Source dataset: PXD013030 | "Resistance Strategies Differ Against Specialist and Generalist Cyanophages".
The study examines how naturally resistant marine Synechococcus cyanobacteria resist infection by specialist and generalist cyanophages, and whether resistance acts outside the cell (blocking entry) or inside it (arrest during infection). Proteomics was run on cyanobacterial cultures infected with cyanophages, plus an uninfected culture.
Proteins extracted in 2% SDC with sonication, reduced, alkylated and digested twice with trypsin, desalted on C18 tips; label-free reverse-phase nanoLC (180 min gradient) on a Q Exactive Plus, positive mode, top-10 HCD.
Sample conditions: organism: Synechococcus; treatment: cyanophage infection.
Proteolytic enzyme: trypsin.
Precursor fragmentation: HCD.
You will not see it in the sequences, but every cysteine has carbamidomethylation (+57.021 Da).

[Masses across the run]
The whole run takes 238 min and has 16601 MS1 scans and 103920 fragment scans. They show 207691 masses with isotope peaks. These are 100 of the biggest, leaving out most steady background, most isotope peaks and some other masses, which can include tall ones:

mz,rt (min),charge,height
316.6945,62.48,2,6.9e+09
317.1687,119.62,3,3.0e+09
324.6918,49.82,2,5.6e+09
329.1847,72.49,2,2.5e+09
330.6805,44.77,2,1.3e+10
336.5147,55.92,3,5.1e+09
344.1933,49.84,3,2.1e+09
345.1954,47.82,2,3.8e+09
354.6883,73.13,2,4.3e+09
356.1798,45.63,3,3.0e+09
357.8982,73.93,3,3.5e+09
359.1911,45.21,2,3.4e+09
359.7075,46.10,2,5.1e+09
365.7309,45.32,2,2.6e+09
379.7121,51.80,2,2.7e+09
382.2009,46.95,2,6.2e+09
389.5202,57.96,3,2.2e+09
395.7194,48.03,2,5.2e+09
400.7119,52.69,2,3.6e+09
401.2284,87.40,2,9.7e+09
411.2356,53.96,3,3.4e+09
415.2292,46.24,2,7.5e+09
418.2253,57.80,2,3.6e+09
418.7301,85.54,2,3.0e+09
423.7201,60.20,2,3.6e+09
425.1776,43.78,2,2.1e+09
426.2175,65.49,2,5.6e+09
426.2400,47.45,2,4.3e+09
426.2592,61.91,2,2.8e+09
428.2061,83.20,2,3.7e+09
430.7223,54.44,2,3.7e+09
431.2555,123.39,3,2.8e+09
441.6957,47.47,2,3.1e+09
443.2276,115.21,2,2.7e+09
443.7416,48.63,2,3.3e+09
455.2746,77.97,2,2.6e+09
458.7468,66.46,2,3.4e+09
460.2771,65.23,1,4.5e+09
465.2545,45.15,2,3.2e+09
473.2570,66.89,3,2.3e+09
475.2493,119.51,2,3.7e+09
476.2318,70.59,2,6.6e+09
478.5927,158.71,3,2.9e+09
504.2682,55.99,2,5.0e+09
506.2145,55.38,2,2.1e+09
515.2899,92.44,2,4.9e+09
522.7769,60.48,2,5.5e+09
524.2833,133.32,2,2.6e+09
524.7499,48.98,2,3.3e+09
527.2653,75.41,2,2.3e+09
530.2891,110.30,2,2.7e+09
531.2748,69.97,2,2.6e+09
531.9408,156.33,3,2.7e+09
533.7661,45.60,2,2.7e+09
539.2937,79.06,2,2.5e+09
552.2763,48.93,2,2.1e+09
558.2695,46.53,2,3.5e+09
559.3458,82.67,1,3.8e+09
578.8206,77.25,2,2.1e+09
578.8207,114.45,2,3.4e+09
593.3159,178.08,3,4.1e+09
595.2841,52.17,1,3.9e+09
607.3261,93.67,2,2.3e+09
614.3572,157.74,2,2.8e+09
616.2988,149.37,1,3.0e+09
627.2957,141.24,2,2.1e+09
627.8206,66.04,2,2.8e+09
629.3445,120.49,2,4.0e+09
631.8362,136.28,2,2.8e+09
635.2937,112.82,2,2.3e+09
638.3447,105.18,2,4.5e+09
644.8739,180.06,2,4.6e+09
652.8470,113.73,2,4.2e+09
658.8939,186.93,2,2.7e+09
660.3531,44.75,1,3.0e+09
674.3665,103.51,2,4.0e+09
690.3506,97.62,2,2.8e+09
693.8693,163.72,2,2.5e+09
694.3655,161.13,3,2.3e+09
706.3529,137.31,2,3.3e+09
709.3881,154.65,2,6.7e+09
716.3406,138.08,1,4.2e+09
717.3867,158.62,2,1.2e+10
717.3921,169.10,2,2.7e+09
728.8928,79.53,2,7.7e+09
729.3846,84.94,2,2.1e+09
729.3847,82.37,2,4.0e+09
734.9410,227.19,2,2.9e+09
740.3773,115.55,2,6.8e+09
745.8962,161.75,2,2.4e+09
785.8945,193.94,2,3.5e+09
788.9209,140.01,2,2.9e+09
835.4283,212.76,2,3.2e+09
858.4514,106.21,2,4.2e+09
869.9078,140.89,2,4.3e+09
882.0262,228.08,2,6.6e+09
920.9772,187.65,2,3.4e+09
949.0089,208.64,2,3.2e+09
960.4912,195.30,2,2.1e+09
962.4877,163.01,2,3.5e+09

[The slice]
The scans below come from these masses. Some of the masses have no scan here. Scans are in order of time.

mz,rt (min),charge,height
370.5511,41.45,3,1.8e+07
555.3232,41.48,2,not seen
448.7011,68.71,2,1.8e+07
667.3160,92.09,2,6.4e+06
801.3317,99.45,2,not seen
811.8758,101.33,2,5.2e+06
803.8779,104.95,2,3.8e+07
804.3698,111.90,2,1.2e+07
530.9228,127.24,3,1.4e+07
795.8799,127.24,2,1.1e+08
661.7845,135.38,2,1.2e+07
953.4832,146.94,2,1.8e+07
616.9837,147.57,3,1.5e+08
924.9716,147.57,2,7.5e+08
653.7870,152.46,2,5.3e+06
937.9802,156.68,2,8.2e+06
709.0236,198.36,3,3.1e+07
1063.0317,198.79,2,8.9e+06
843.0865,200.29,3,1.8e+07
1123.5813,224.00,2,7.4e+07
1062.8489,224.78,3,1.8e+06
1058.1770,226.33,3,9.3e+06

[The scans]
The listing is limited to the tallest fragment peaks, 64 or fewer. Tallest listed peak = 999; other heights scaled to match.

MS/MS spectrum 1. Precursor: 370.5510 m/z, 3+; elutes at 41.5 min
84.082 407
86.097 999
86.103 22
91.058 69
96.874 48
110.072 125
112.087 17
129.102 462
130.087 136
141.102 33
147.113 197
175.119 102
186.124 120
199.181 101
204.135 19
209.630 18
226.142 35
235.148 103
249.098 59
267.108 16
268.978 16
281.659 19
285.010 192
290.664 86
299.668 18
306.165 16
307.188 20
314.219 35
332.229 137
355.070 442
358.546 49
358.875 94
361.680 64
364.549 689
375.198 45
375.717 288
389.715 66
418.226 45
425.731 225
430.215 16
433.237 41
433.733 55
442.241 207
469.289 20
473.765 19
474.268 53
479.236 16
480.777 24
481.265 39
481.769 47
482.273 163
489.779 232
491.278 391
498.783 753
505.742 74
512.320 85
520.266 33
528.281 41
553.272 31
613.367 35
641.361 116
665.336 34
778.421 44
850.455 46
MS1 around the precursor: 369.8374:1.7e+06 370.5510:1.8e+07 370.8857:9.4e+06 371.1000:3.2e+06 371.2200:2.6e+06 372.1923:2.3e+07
Fragment assignments: 147.113 y(1) +K | 332.229 y(3) +GK | 469.289 y(4) +H | 235.148 y(4)^2+ | 299.668 y(5)^2+ +E | 442.241 y(7)^2+ +RE | 498.783 y(8)^2+ +L | 512.320 b(4) | 641.361 b(5) +E | 778.421 b(6) +H | 389.715 b(6)^2+ | 418.226 b(7)^2+ +G | 482.273 b(8)^2+ +K | 129.102 y(1)-18 | 130.087 y(1)-17 | 314.219 y(3)-18 | 290.664 y(5)-18^2+ | 433.237 y(7)-18^2+ | 489.779 y(8)-18^2+ | 199.181 a(2) | 613.367 a(5) | 364.549 parent-18^3+ | 186.124 int GK | 249.098 int EH-18 | 267.108 int EH | 528.281 int LREE | 84.082 immonium K-17 | 86.097 immonium L/I | 110.072 immonium H | 112.087 immonium R-17
Putative peptide: ILREEHGKK
Estimated probability: 90%
Competing matches: n/a

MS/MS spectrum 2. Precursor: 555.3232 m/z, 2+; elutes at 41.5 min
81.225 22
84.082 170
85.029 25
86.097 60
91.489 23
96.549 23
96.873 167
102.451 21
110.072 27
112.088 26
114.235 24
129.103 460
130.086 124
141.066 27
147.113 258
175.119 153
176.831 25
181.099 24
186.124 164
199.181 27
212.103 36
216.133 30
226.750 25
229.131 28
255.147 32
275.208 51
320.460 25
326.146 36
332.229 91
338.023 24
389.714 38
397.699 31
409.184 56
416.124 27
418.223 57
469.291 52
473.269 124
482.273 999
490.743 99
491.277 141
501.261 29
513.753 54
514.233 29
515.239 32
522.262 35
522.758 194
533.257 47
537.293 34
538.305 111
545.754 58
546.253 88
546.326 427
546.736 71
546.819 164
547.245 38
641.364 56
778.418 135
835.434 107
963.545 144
Same neutral mass as scan 1, at another charge and at about the same time. Shared peaks include that scan's b(5), b(6), b(6)^2+, b(7)^2+, b(8)^2+, y(1), y(3) and y(4).
Fragment assignments: 147.113 y(1) +K | 275.208 y(2) +K | 332.229 y(3) +G | 469.291 y(4) +H | 641.364 b(5) | 778.418 b(6) +H | 389.714 b(6)^2+ | 835.434 b(7) +G | 418.223 b(7)^2+ | 963.545 b(8) +K | 482.273 b(8)^2+ | 129.103 y(1)-18 | 130.086 y(1)-17 | 473.269 b(8)-18^2+ | 199.181 a(2) | 546.326 parent-18^2+ | 546.819 parent-17^2+ | 186.124 int GK | 84.082 immonium K-17 | 86.097 immonium L/I | 110.072 immonium H | 112.088 immonium R-17
Putative peptide: ILREEHGKK
Estimated probability: 75%
Competing matches: n/a

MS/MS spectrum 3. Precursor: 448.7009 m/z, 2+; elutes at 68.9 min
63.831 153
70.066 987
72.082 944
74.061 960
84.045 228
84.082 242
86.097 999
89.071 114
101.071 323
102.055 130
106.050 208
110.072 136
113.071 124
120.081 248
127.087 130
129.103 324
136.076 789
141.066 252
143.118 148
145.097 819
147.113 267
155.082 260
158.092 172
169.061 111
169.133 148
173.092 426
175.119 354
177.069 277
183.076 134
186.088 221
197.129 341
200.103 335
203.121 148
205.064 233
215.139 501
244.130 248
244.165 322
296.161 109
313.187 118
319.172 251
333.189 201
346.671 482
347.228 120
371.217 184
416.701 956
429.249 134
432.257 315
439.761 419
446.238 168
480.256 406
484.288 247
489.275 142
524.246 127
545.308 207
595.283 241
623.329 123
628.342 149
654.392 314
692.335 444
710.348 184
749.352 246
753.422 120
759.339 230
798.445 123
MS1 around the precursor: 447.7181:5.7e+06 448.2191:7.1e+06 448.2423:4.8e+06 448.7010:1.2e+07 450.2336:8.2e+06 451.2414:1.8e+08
Fragment assignments: 175.119 y(1) +R | 333.189 y(3) +SA | 480.256 y(4) +F | 595.283 y(5) +D | 692.335 y(6) +P | 346.671 y(6)^2+ | 749.352 y(7) +G | 205.064 b(2) +M(ox)G | 158.092 y(1)-17 | 141.066 b(2)-64 | 177.069 a(2) | 416.701 parent-64^2+ | 70.066 immonium P | 120.081 immonium F
Putative peptide: M(ox)GPDFSAR
Estimated probability: 99%
Competing matches: n/a

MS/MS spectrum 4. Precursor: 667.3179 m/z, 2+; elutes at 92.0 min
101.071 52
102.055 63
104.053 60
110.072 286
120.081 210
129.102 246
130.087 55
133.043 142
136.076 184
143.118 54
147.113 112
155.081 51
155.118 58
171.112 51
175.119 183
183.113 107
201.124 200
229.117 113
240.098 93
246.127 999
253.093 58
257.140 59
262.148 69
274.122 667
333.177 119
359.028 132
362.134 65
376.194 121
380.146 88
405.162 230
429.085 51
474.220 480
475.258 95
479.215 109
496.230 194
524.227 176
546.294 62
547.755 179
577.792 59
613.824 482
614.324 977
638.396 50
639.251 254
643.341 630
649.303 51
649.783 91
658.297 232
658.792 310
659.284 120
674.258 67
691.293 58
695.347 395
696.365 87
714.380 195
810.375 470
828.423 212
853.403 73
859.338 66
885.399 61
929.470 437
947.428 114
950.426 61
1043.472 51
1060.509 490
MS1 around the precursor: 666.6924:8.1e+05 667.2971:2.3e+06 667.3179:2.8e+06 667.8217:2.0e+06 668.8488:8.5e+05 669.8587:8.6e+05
Fragment assignments: 147.113 y(1) +K | 333.177 y(3) +AD | 546.294 y(6) +GGV | 643.341 y(7) +P | 714.380 y(8) +A | 828.423 y(9) +N | 929.470 y(10) +T | 1060.509 y(11) +M | 274.122 b(2) +CL | 405.162 b(3) +M | 691.293 b(6) +TNA | 129.102 y(1)-18 | 130.087 y(1)-17 | 696.365 y(8)-18 | 674.258 b(6)-17 | 133.043 a(1) | 246.127 a(2) | 143.118 int VA-28 | 155.081 int PG | 171.112 int VA | 104.053 immonium M
Putative peptide: CLMTNAPGGVADK
Estimated probability: 99%
Competing matches: n/a

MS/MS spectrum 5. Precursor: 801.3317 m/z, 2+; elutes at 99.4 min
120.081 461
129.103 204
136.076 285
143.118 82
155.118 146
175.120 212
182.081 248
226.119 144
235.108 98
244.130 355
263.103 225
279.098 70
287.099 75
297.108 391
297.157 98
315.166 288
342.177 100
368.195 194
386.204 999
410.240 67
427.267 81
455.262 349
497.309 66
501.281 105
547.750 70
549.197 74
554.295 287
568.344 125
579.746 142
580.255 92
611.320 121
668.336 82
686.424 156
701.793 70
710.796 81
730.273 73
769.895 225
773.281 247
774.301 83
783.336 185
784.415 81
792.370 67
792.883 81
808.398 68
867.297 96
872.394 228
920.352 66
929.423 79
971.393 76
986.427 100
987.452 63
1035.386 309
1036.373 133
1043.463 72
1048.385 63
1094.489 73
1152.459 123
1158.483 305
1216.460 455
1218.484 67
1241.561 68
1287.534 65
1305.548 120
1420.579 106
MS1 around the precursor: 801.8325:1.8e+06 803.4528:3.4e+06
Fragment assignments: 182.081 y(1) +Y | 297.108 y(2) +D | 730.273 y(7) | 1216.460 y(13) | 244.130 b(2) +KD | 315.166 b(3) +A | 386.204 b(4) +A | 554.295 b(6) +PA | 611.320 b(7) +G | 668.336 b(8) +G | 872.394 b(10) +GM(ox) | 929.423 b(11) +G | 986.427 b(12) +G | 1043.463 b(13) +G | 1158.483 b(14) +D | 579.746 b(14)^2+ | 1305.548 b(15) +F | 1420.579 b(16) +D | 710.796 b(16)^2+ | 279.098 y(2)-18 | 1152.459 y(13)-64 | 226.119 b(2)-18 | 297.157 b(3)-18 | 368.195 b(4)-18 | 808.398 b(10)-64 | 1094.489 b(14)-64 | 1241.561 b(15)-64 | 1287.534 b(15)-18 | 701.793 b(16)-18^2+ | 235.108 int DF-28 | 263.103 int DF | 287.099 int GGGD | 120.081 immonium F | 136.076 immonium Y
Putative peptide: KDAAPAGGGM(ox)GGGDFDY
Estimated probability: 99%
Competing matches: n/a

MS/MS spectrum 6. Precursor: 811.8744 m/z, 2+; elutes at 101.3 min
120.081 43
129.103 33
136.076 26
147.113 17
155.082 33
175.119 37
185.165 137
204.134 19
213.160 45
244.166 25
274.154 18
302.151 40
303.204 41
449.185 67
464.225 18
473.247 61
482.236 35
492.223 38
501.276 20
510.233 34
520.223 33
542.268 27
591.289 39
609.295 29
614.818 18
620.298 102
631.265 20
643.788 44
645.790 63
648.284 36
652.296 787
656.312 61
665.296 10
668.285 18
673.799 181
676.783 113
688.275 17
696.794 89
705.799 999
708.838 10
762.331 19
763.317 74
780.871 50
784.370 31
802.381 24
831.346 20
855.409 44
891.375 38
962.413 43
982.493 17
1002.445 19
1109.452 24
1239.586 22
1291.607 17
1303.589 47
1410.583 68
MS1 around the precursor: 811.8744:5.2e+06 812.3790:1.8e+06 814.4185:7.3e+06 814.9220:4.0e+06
Fragment assignments: 175.119 y(1) +R | 763.317 y(7) | 891.375 y(8) +Q | 962.413 y(9) +A | 1109.452 y(10) +M(ox) | 1410.583 y(13) +PGF | 705.799 y(13)^2+ | 213.160 b(2) +VI | 631.265 y(5)-18 | 673.799 y(13)-64^2+ | 696.794 y(13)-18^2+ | 185.165 a(2) | 155.082 int PG | 302.151 int PGF | 449.185 int PGFM(ox) | 520.223 int PGFM(ox)A | 648.284 int PGFM(ox)AQ | 120.081 immonium F
Putative peptide: VIPGFM(ox)AQGGCP(ox)NSR
Estimated probability: 30%
Competing matches: n/a

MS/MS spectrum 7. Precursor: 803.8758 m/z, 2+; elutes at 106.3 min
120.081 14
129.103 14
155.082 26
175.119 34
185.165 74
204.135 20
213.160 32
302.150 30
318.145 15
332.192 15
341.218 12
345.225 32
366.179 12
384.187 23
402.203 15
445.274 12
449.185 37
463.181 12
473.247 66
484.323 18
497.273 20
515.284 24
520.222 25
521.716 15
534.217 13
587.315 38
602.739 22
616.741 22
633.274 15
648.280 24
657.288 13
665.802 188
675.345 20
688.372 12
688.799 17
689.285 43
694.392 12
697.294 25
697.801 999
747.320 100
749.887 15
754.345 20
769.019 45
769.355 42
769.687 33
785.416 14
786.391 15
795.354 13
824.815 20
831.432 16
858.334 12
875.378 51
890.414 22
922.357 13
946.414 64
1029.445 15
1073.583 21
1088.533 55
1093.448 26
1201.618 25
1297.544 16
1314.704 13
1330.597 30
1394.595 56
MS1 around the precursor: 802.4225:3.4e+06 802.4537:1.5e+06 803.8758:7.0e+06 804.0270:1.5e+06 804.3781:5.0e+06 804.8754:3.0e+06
Fragment assignments: 175.119 y(1) +R | 473.247 y(4) +PNS | 633.274 y(5) +C | 747.320 y(7) +GG | 875.378 y(8) +Q | 946.414 y(9) +A | 1093.448 y(10) +M(ox) | 1297.544 y(12) +GF | 1394.595 y(13) +P | 697.801 y(13)^2+ | 754.345 y(14)^2+ +I | 213.160 b(2) +VI | 1330.597 y(13)-64 | 665.802 y(13)-64^2+ | 688.799 y(13)-18^2+ | 689.285 y(13)-17^2+ | 185.165 a(2) | 155.082 int PG | 302.150 int PGF | 449.185 int PGFM(ox) | 520.222 int PGFM(ox)A | 648.280 int PGFM(ox)AQ | 120.081 immonium F
Putative peptide: VIPGFM(ox)AQGGCPNSR
Estimated probability: 99%
Competing matches: n/a

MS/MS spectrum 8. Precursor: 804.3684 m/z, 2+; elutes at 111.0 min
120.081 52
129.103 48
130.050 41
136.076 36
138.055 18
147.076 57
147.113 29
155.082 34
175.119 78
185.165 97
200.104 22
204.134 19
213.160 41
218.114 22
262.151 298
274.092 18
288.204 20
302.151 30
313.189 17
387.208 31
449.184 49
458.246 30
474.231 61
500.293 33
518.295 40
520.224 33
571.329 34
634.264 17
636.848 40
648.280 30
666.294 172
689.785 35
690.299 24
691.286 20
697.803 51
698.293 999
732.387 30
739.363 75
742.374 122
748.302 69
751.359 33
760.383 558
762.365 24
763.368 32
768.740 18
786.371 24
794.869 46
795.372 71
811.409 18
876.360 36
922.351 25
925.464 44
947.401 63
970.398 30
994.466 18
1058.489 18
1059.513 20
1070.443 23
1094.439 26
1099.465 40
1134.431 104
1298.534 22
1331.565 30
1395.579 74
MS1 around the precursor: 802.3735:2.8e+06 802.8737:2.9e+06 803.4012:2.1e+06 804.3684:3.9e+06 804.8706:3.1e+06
Relative to scan 7, the neutral mass is about 0.99 Da heavier. Shared peaks include that scan's b(2) and y(1). Shifted by that mass: that scan's y(4) to 474.231, y(5) to 634.264, y(7) to 748.302, y(8) to 876.360, y(9) to 947.401.
Fragment assignments: 175.119 y(1) +R | 262.151 y(2) +S | 474.231 y(4) +PN(deam) | 634.264 y(5) +C | 691.286 y(6) +G | 748.302 y(7) +G | 876.360 y(8) +Q | 947.401 y(9) +A | 1094.439 y(10) +M(ox) | 1298.534 y(12) +GF | 1395.579 y(13) +P | 698.293 y(13)^2+ | 213.160 b(2) +VI | 666.294 y(13)-64^2+ | 689.785 y(13)-17^2+ | 185.165 a(2) | 795.372 parent-18^2+ | 155.082 int PG | 200.104 int AQ | 302.151 int PGF | 449.184 int PGFM(ox) | 520.224 int PGFM(ox)A | 648.280 int PGFM(ox)AQ | 120.081 immonium F
Putative peptide: VIPGFM(ox)AQGGCPN(deam)SR
Estimated probability: 99%
Competing matches: n/a

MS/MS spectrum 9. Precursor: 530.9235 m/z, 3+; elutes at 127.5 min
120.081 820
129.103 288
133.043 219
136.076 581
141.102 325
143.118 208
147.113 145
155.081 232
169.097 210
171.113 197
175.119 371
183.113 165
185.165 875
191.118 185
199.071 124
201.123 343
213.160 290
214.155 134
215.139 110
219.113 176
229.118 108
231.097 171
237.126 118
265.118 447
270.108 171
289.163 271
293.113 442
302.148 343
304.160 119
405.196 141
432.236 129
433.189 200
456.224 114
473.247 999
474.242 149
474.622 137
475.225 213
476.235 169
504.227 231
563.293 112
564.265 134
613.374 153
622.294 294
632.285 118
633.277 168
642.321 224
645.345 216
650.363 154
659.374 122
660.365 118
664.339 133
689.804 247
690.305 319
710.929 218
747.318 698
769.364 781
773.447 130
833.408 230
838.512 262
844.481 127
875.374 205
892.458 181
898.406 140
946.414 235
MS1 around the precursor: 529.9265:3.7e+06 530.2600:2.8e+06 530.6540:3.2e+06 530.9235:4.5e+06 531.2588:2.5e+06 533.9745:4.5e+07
Relative to scan 7, the neutral mass is about 15.99 Da lighter. Recurring here: that scan's b(2), y(1), y(4), y(5), y(7), y(8) and y(9). Moved by the same mass, divided by the ion's charge: scan 7's y(13)^2+ to 689.804.
Fragment assignments: 175.119 y(1) +R | 473.247 y(4) +PNS | 237.126 y(4)^2+ | 633.277 y(5) +C | 690.305 y(6) +G | 747.318 y(7) +G | 875.374 y(8) +Q | 946.414 y(9) +A | 689.804 y(13)^2+ | 213.160 b(2) +VI | 645.345 b(6) | 456.224 y(4)-17 | 185.165 a(2) | 302.148 int PGF | 433.189 int PGFM | 504.227 int PGFMA | 632.285 int PGFMAQ | 120.081 immonium F | 133.043 immonium C(cam)
Putative peptide: VIPGFMAQGGCPNSR
Estimated probability: 99%
Competing matches: n/a

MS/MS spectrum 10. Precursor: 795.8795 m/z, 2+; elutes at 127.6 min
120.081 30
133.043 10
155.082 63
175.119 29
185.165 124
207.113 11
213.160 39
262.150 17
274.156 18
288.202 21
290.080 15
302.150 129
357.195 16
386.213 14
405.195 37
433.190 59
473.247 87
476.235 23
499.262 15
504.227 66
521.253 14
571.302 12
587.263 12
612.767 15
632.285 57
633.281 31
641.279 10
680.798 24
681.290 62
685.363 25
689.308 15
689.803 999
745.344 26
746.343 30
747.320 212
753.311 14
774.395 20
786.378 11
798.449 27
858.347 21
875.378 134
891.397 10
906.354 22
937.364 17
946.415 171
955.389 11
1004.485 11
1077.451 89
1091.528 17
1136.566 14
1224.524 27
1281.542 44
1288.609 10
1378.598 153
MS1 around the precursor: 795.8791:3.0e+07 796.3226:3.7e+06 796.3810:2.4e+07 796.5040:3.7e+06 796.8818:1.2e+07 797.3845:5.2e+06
Same neutral mass as scan 9, in a different charge state and at about the same time. Recurring here: scan 9's b(2), y(1), y(4), y(5), y(7), y(8), y(9) and y(13)^2+.
Fragment assignments: 175.119 y(1) +R | 262.150 y(2) +S | 473.247 y(4) +PN | 633.281 y(5) +C | 747.320 y(7) +GG | 875.378 y(8) +Q | 946.415 y(9) +A | 1077.451 y(10) +M | 1224.524 y(11) +F | 612.767 y(11)^2+ | 1281.542 y(12) +G | 641.279 y(12)^2+ | 1378.598 y(13) +P | 689.803 y(13)^2+ | 746.343 y(14)^2+ +I | 213.160 b(2) +VI | 858.347 y(8)-17 | 680.798 y(13)-18^2+ | 681.290 y(13)-17^2+ | 185.165 a(2) | 155.082 int PG | 302.150 int PGF | 433.190 int PGFM | 504.227 int PGFMA | 632.285 int PGFMAQ | 120.081 immonium F | 133.043 immonium C(cam)
Putative peptide: VIPGFMAQGGCPNSR
Estimated probability: 99%
Competing matches: n/a

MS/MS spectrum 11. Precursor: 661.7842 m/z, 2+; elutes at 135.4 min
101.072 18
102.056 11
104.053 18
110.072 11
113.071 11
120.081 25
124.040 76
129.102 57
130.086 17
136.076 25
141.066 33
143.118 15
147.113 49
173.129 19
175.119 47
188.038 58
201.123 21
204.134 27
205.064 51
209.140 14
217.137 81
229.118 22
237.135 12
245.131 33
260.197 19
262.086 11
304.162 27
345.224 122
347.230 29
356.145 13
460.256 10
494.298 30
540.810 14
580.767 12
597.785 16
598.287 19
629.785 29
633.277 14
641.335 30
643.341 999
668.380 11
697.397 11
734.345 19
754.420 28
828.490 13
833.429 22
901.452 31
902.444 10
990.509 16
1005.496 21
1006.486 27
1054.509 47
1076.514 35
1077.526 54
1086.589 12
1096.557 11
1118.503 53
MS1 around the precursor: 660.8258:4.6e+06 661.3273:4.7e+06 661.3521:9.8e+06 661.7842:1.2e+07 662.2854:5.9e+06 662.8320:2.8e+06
Fragment assignments: 147.113 y(1) +K | 260.197 y(2) +L | 347.230 y(3) +S | 494.298 y(4) +F | 901.452 y(7) +M(diox)LM | 1118.503 y(9) +GC | 633.277 y(10)^2+ +M(ox) | 205.064 b(2) +GM(ox) | 262.086 b(3) +G | 129.102 y(1)-18 | 130.086 y(1)-17 | 141.066 b(2)-64 | 629.785 parent-64^2+ | 104.053 immonium M | 120.081 immonium F
Putative peptide: GM(ox)GCM(diox)LMFSLK
Estimated probability: 20%
Competing matches: GM(ox)GCMLM(diox)FSLK 20%
The site of the modification is ambiguous.

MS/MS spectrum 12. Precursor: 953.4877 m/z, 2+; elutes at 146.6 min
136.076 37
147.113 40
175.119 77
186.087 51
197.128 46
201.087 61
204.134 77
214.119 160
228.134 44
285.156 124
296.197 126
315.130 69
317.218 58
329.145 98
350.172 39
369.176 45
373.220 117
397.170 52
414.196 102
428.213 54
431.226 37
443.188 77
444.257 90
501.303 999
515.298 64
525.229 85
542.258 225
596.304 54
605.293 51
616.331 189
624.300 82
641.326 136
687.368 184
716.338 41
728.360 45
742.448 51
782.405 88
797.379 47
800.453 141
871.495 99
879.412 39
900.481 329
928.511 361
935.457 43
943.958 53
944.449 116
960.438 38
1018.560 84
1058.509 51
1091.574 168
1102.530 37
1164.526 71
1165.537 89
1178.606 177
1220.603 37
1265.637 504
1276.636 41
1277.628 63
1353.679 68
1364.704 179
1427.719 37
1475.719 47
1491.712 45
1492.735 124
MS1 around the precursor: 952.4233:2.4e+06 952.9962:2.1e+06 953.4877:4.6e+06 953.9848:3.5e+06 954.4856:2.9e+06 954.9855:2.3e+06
Fragment assignments: no ion series assigned
Putative peptide: no peptide assigned

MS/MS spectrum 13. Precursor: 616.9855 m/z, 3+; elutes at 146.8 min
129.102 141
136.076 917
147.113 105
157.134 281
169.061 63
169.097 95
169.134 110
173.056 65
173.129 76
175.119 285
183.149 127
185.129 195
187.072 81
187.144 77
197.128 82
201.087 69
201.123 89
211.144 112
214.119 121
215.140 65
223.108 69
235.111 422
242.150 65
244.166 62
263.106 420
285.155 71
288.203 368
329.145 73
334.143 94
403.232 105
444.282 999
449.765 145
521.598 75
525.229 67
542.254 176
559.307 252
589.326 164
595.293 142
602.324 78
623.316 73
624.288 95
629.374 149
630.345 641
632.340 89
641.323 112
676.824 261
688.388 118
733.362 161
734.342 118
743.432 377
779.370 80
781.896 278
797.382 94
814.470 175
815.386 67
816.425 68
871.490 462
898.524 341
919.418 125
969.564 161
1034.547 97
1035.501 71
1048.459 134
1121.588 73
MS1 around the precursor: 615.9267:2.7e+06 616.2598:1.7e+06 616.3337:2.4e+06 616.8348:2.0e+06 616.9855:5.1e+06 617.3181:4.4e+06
Fragment assignments: 147.113 y(1) +K | 444.282 y(4) +PSL | 559.307 y(5) +D | 630.345 y(6) +A | 743.432 y(7) +L | 814.470 y(8) +A | 871.490 y(9) +G | 1034.547 y(10) +Y | 1121.588 y(11) +S | 214.119 b(2) +VN | 285.155 b(3) +A | 542.254 b(5) +EQ | 641.323 b(6) +V | 815.386 b(8) +SS | 129.102 y(1)-18 | 525.229 b(5)-17 | 623.316 b(6)-18 | 624.288 b(6)-17 | 797.382 b(8)-18 | 157.134 int AL-28 | 173.129 int SL-28 | 185.129 int AL | 187.072 int AD | 201.087 int AE | 201.123 int SL | 242.150 int GAL | 329.145 int AEQ | 136.076 immonium Y
Putative peptide: VNAEQVSSYGALADPSLK
Estimated probability: 99%
Competing matches: n/a

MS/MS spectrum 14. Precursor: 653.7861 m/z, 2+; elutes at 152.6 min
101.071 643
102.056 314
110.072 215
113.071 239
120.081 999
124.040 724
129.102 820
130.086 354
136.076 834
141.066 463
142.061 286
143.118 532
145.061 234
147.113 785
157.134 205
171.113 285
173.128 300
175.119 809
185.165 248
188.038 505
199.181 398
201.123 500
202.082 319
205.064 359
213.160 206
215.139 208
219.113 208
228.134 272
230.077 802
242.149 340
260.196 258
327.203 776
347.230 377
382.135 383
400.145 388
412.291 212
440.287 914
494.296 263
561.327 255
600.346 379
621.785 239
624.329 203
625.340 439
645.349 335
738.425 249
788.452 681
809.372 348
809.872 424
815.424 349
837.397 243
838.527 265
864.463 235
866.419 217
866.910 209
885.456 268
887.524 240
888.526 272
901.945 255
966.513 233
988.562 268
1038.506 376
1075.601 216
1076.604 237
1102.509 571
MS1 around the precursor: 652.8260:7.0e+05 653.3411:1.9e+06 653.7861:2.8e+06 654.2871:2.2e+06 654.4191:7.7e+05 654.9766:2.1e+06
Fragment assignments: 147.113 y(1) +K | 260.196 y(2) +L | 347.230 y(3) +S | 494.296 y(4) +F | 625.340 y(5) +M | 738.425 y(6) +L | 885.456 y(7) +M(ox) | 1102.509 y(9) +GC | 205.064 b(2) +GM(ox) | 129.102 y(1)-18 | 130.086 y(1)-17 | 1038.506 y(9)-64 | 141.066 b(2)-64 | 621.785 parent-64^2+ | 120.081 immonium F
Putative peptide: GM(ox)GCM(ox)LMFSLK
Estimated probability: 99%
Competing matches: n/a

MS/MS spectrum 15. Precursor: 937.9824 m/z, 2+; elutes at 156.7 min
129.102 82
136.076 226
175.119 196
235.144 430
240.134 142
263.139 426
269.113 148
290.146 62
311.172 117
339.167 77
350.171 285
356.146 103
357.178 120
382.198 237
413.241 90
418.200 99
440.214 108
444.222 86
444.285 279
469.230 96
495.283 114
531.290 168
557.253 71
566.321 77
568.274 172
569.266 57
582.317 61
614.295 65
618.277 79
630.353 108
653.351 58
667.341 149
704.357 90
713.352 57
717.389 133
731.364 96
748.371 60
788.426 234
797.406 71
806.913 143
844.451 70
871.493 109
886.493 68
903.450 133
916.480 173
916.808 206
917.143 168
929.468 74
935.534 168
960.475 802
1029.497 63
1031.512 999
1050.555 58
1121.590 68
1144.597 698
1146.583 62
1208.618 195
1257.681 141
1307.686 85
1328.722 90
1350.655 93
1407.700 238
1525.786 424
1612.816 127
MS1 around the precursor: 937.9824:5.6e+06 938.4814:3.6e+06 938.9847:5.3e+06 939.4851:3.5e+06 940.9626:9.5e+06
Against scan 13, this peptide measures about 26.02 Da heavier. Shared peaks include scan 13's y(4), y(6), y(9) and y(11). Moved by the same mass: that scan's b(2) to 240.134, b(3) to 311.172, b(5) to 568.274, b(6) to 667.341.
Fragment assignments: 444.285 y(4) | 630.353 y(6) +AD | 871.493 y(9) +GAL | 1121.590 y(11) +SY | 1208.618 y(12) +S | 1307.686 y(13) +V | 240.134 b(2) +(+26)-VN | 311.172 b(3) +A | 440.214 b(4) +E | 568.274 b(5) +Q | 667.341 b(6) +V | 129.102 y(1)-18 | 929.468 parent-17^2+ | 136.076 immonium Y
Putative peptide: (+26)-VNAEQVSSYGALADPSLK
Estimated probability: 85%
Competing matches: n/a

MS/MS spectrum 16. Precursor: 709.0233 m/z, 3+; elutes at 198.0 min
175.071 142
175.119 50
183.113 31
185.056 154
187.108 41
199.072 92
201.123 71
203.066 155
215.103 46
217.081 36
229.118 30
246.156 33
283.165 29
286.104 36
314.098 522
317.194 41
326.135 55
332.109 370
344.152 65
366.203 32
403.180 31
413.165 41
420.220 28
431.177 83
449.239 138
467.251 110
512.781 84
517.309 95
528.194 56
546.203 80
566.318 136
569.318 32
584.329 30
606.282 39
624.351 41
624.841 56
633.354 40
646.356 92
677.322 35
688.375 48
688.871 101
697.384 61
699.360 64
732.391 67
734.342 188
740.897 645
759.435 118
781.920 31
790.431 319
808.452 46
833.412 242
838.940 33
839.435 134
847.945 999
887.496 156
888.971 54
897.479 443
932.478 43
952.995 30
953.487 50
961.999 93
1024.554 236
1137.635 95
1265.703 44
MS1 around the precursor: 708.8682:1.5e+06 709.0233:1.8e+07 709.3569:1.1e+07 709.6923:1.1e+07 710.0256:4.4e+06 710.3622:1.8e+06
Fragment assignments: 175.119 y(1) +R | 246.156 y(2) +A | 317.194 y(3) +A | 517.309 y(5) +SL | 646.356 y(6) +E | 759.435 y(7) +L | 887.496 y(8) +Q | 1024.554 y(9) +H | 512.781 y(9)^2+ | 1137.635 y(10) +L | 569.318 y(10)^2+ | 1265.703 y(11) +Q | 633.354 y(11)^2+ | 697.384 y(12)^2+ +Q | 740.897 y(13)^2+ +S | 790.431 y(14)^2+ +V | 847.945 y(15)^2+ +D | 897.479 y(16)^2+ +V | 961.999 y(17)^2+ +E | 203.066 b(2) +DS | 332.109 b(3) +E | 431.177 b(4) +V | 546.203 b(5) +D | 624.351 y(11)-18^2+ | 624.841 y(11)-17^2+ | 688.375 y(12)-18^2+ | 688.871 y(12)-17^2+ | 732.391 y(13)-17^2+ | 781.920 y(14)-17^2+ | 838.940 y(15)-18^2+ | 839.435 y(15)-17^2+ | 888.971 y(16)-17^2+ | 952.995 y(17)-18^2+ | 953.487 y(17)-17^2+ | 185.056 b(2)-18 | 314.098 b(3)-18 | 413.165 b(4)-18 | 528.194 b(5)-18 | 175.071 a(2) | 403.180 a(4) | 183.113 int SL-18 | 187.108 int VS | 199.072 int SE-18 | 201.123 int SL | 215.103 int VD | 217.081 int SE | 229.118 int EV
Putative peptide: DSEVDVSQQLHQLESLAAR
Estimated probability: 99%
Competing matches: n/a

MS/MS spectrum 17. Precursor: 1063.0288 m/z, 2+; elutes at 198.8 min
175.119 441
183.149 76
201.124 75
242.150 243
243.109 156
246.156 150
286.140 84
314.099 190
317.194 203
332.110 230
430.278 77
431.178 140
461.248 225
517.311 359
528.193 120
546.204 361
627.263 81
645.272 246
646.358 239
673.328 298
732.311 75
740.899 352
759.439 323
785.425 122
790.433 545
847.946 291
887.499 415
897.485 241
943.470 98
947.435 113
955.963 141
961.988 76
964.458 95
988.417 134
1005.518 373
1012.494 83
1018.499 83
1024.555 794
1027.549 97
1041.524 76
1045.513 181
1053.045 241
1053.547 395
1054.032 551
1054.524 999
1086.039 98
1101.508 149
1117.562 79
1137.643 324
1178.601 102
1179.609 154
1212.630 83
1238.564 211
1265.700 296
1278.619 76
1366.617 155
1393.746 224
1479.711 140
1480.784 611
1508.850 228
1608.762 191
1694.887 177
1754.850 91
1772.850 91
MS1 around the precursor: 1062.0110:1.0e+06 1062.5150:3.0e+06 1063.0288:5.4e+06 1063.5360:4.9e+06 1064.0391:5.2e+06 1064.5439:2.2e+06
Same neutral mass as scan 16, at another charge. The peaks in common include scan 16's y(8), y(9), y(10), y(11), y(13)^2+, y(14)^2+, y(15)^2+ and y(16)^2+.
Fragment assignments: 175.119 y(1) +R | 246.156 y(2) +A | 317.194 y(3) +A | 430.278 y(4) +L | 517.311 y(5) +S | 646.358 y(6) +E | 759.439 y(7) +L | 887.499 y(8) +Q | 1024.555 y(9) +H | 1137.643 y(10) +L | 1265.700 y(11) +Q | 1393.746 y(12) +Q | 1480.784 y(13) +S | 740.899 y(13)^2+ | 790.433 y(14)^2+ +V | 1694.887 y(15) +D | 847.946 y(15)^2+ | 897.485 y(16)^2+ +V | 1005.518 y(18)^2+ +SE | 332.110 b(3) +DSE | 431.178 b(4) +V | 546.204 b(5) +D | 645.272 b(6) +V | 732.311 b(7) +S | 988.417 b(9) +QQ | 1101.508 b(10) +L | 1238.564 b(11) +H | 1366.617 b(12) +Q | 1479.711 b(13) +L | 1608.762 b(14) +E | 314.099 b(3)-18 | 528.193 b(5)-18 | 627.263 b(6)-18 | 1054.032 parent-18^2+ | 1054.524 parent-17^2+ | 201.124 int SL | 242.150 int QL
Putative peptide: DSEVDVSQQLHQLESLAAR
Estimated probability: 99%
Competing matches: n/a

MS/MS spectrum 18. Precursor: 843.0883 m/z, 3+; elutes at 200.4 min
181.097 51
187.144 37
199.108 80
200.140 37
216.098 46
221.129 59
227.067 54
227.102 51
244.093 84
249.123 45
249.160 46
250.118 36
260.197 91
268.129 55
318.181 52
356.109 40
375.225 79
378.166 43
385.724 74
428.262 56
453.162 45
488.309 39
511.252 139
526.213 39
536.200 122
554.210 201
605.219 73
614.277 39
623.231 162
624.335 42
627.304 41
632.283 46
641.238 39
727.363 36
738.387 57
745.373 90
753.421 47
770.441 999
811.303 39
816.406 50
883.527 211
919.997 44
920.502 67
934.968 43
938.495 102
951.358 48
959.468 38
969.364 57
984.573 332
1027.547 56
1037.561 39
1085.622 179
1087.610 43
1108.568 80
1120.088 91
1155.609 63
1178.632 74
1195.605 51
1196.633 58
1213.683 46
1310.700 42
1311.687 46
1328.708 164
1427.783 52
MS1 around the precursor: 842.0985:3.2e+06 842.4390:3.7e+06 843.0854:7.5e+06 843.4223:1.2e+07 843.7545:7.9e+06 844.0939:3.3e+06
Fragment assignments: no ion series assigned
Putative peptide: no confident match

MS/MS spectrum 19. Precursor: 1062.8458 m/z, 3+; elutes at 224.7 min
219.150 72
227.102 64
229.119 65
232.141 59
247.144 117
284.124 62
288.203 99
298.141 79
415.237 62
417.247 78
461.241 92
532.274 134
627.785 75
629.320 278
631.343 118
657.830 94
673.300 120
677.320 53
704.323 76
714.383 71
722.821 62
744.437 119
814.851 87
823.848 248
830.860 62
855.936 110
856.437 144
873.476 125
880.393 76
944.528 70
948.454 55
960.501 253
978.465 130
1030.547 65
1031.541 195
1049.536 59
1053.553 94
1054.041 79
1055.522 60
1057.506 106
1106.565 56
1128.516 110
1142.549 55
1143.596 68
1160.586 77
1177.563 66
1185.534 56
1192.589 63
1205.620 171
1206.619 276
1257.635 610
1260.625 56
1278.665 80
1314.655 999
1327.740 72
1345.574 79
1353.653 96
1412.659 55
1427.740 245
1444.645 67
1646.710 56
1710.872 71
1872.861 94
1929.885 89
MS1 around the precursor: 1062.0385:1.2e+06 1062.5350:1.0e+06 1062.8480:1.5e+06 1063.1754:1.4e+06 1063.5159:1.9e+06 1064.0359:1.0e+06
Fragment assignments: 288.203 y(2) +IR | 417.247 y(3) +E | 532.274 y(4) +D | 631.343 y(5) +V | 744.437 y(6) +L | 873.476 y(7) +E | 960.501 y(8) +S | 1031.541 y(9) +A | 1160.586 y(10) +E | 1257.635 y(11) +P | 629.320 y(11)^2+ | 1314.655 y(12) +G | 657.830 y(12)^2+ | 1427.740 y(13) +L | 714.383 y(13)^2+ | 247.144 b(2) +VF | 461.241 b(4) +VD | 1128.516 b(11) | 1185.534 b(12) +G | 1345.574 b(13) +C | 1444.645 b(14) +V | 722.821 b(14)^2+ | 1646.710 b(16) +SD | 823.848 b(16)^2+ | 880.393 b(17)^2+ +L | 1872.861 b(18) +L | 1929.885 b(19) +G | 856.437 y(7)-17 | 1412.659 y(27)-17^2+ | 814.851 b(16)-18^2+ | 219.150 a(2) | 227.102 int PE | 229.119 int DL | 284.124 int GPE | 298.141 int PEA
Putative peptide: VFVDPM(ox)HGSAAGCVSDLLGPEASELVDEIR
Estimated probability: 99%
Competing matches: n/a

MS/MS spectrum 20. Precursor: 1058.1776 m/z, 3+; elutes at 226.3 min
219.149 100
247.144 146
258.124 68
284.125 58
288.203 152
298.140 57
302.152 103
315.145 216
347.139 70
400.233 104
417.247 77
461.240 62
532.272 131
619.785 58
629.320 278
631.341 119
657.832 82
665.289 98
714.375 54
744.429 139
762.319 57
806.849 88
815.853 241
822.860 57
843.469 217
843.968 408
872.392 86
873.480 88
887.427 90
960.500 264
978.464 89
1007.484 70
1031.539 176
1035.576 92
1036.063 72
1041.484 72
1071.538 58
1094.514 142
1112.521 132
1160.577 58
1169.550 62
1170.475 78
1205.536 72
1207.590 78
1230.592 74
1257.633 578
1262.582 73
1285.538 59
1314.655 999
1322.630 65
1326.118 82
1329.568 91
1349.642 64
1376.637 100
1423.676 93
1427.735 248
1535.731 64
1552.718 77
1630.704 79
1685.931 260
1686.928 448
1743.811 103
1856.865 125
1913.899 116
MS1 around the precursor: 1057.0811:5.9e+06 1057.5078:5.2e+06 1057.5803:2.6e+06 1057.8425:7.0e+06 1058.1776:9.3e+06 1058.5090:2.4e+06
Fragment assignments: 288.203 y(2) +IR | 417.247 y(3) +E | 532.272 y(4) +D | 631.341 y(5) +V | 744.429 y(6) +L | 960.500 y(8) +SE | 1031.539 y(9) +A | 1160.577 y(10) +E | 1257.633 y(11) +P | 629.320 y(11)^2+ | 1314.655 y(12) +G | 657.832 y(12)^2+ | 1427.735 y(13) +L | 714.375 y(13)^2+ | 247.144 b(2) +VF | 461.240 b(4) +VD | 1041.484 b(10) | 1112.521 b(11) +A | 1169.550 b(12) +G | 1329.568 b(13) +C | 665.289 b(13)^2+ | 1630.704 b(16) +VSD | 815.853 b(16)^2+ | 872.392 b(17)^2+ +L | 1856.865 b(18) +L | 1913.899 b(19) +G | 258.124 y(4)-17^2+ | 1094.514 b(11)-18 | 806.849 b(16)-18^2+ | 219.149 a(2) | 284.125 int GPE | 298.140 int PEA | 347.139 int CVS
Putative peptide: VFVDPMHGSAAGCVSDLLGPEASELVDEIR selected as M+2
Estimated probability: 99%
Competing matches: n/a

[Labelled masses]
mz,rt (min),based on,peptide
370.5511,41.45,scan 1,ILREEHGKK
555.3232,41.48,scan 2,ILREEHGKK (uncertain)
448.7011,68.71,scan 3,M(ox)GPDFSAR
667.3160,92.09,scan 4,CLMTNAPGGVADK
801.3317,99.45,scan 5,KDAAPAGGGM(ox)GGGDFDY
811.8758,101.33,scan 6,VIPGFM(ox)AQGGCP(ox)NSR (only a guess)
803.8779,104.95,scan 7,VIPGFM(ox)AQGGCPNSR
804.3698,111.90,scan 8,VIPGFM(ox)AQGGCPN(deam)SR
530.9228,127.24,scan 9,VIPGFMAQGGCPNSR
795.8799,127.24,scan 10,VIPGFMAQGGCPNSR
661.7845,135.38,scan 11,GM(ox)GCM(diox)LMFSLK (only a guess)
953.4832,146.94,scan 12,unknown
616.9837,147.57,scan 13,VNAEQVSSYGALADPSLK
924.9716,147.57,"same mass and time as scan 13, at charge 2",VNAEQVSSYGALADPSLK
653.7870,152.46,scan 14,GM(ox)GCM(ox)LMFSLK
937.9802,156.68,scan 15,(+26)-VNAEQVSSYGALADPSLK
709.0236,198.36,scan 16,DSEVDVSQQLHQLESLAAR
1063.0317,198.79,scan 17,DSEVDVSQQLHQLESLAAR
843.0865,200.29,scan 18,unknown
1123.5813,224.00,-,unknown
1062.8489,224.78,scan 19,VFVDPM(ox)HGSAAGCVSDLLGPEASELVDEIR
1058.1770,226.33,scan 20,VFVDPMHGSAAGCVSDLLGPEASELVDEIR selected as M+2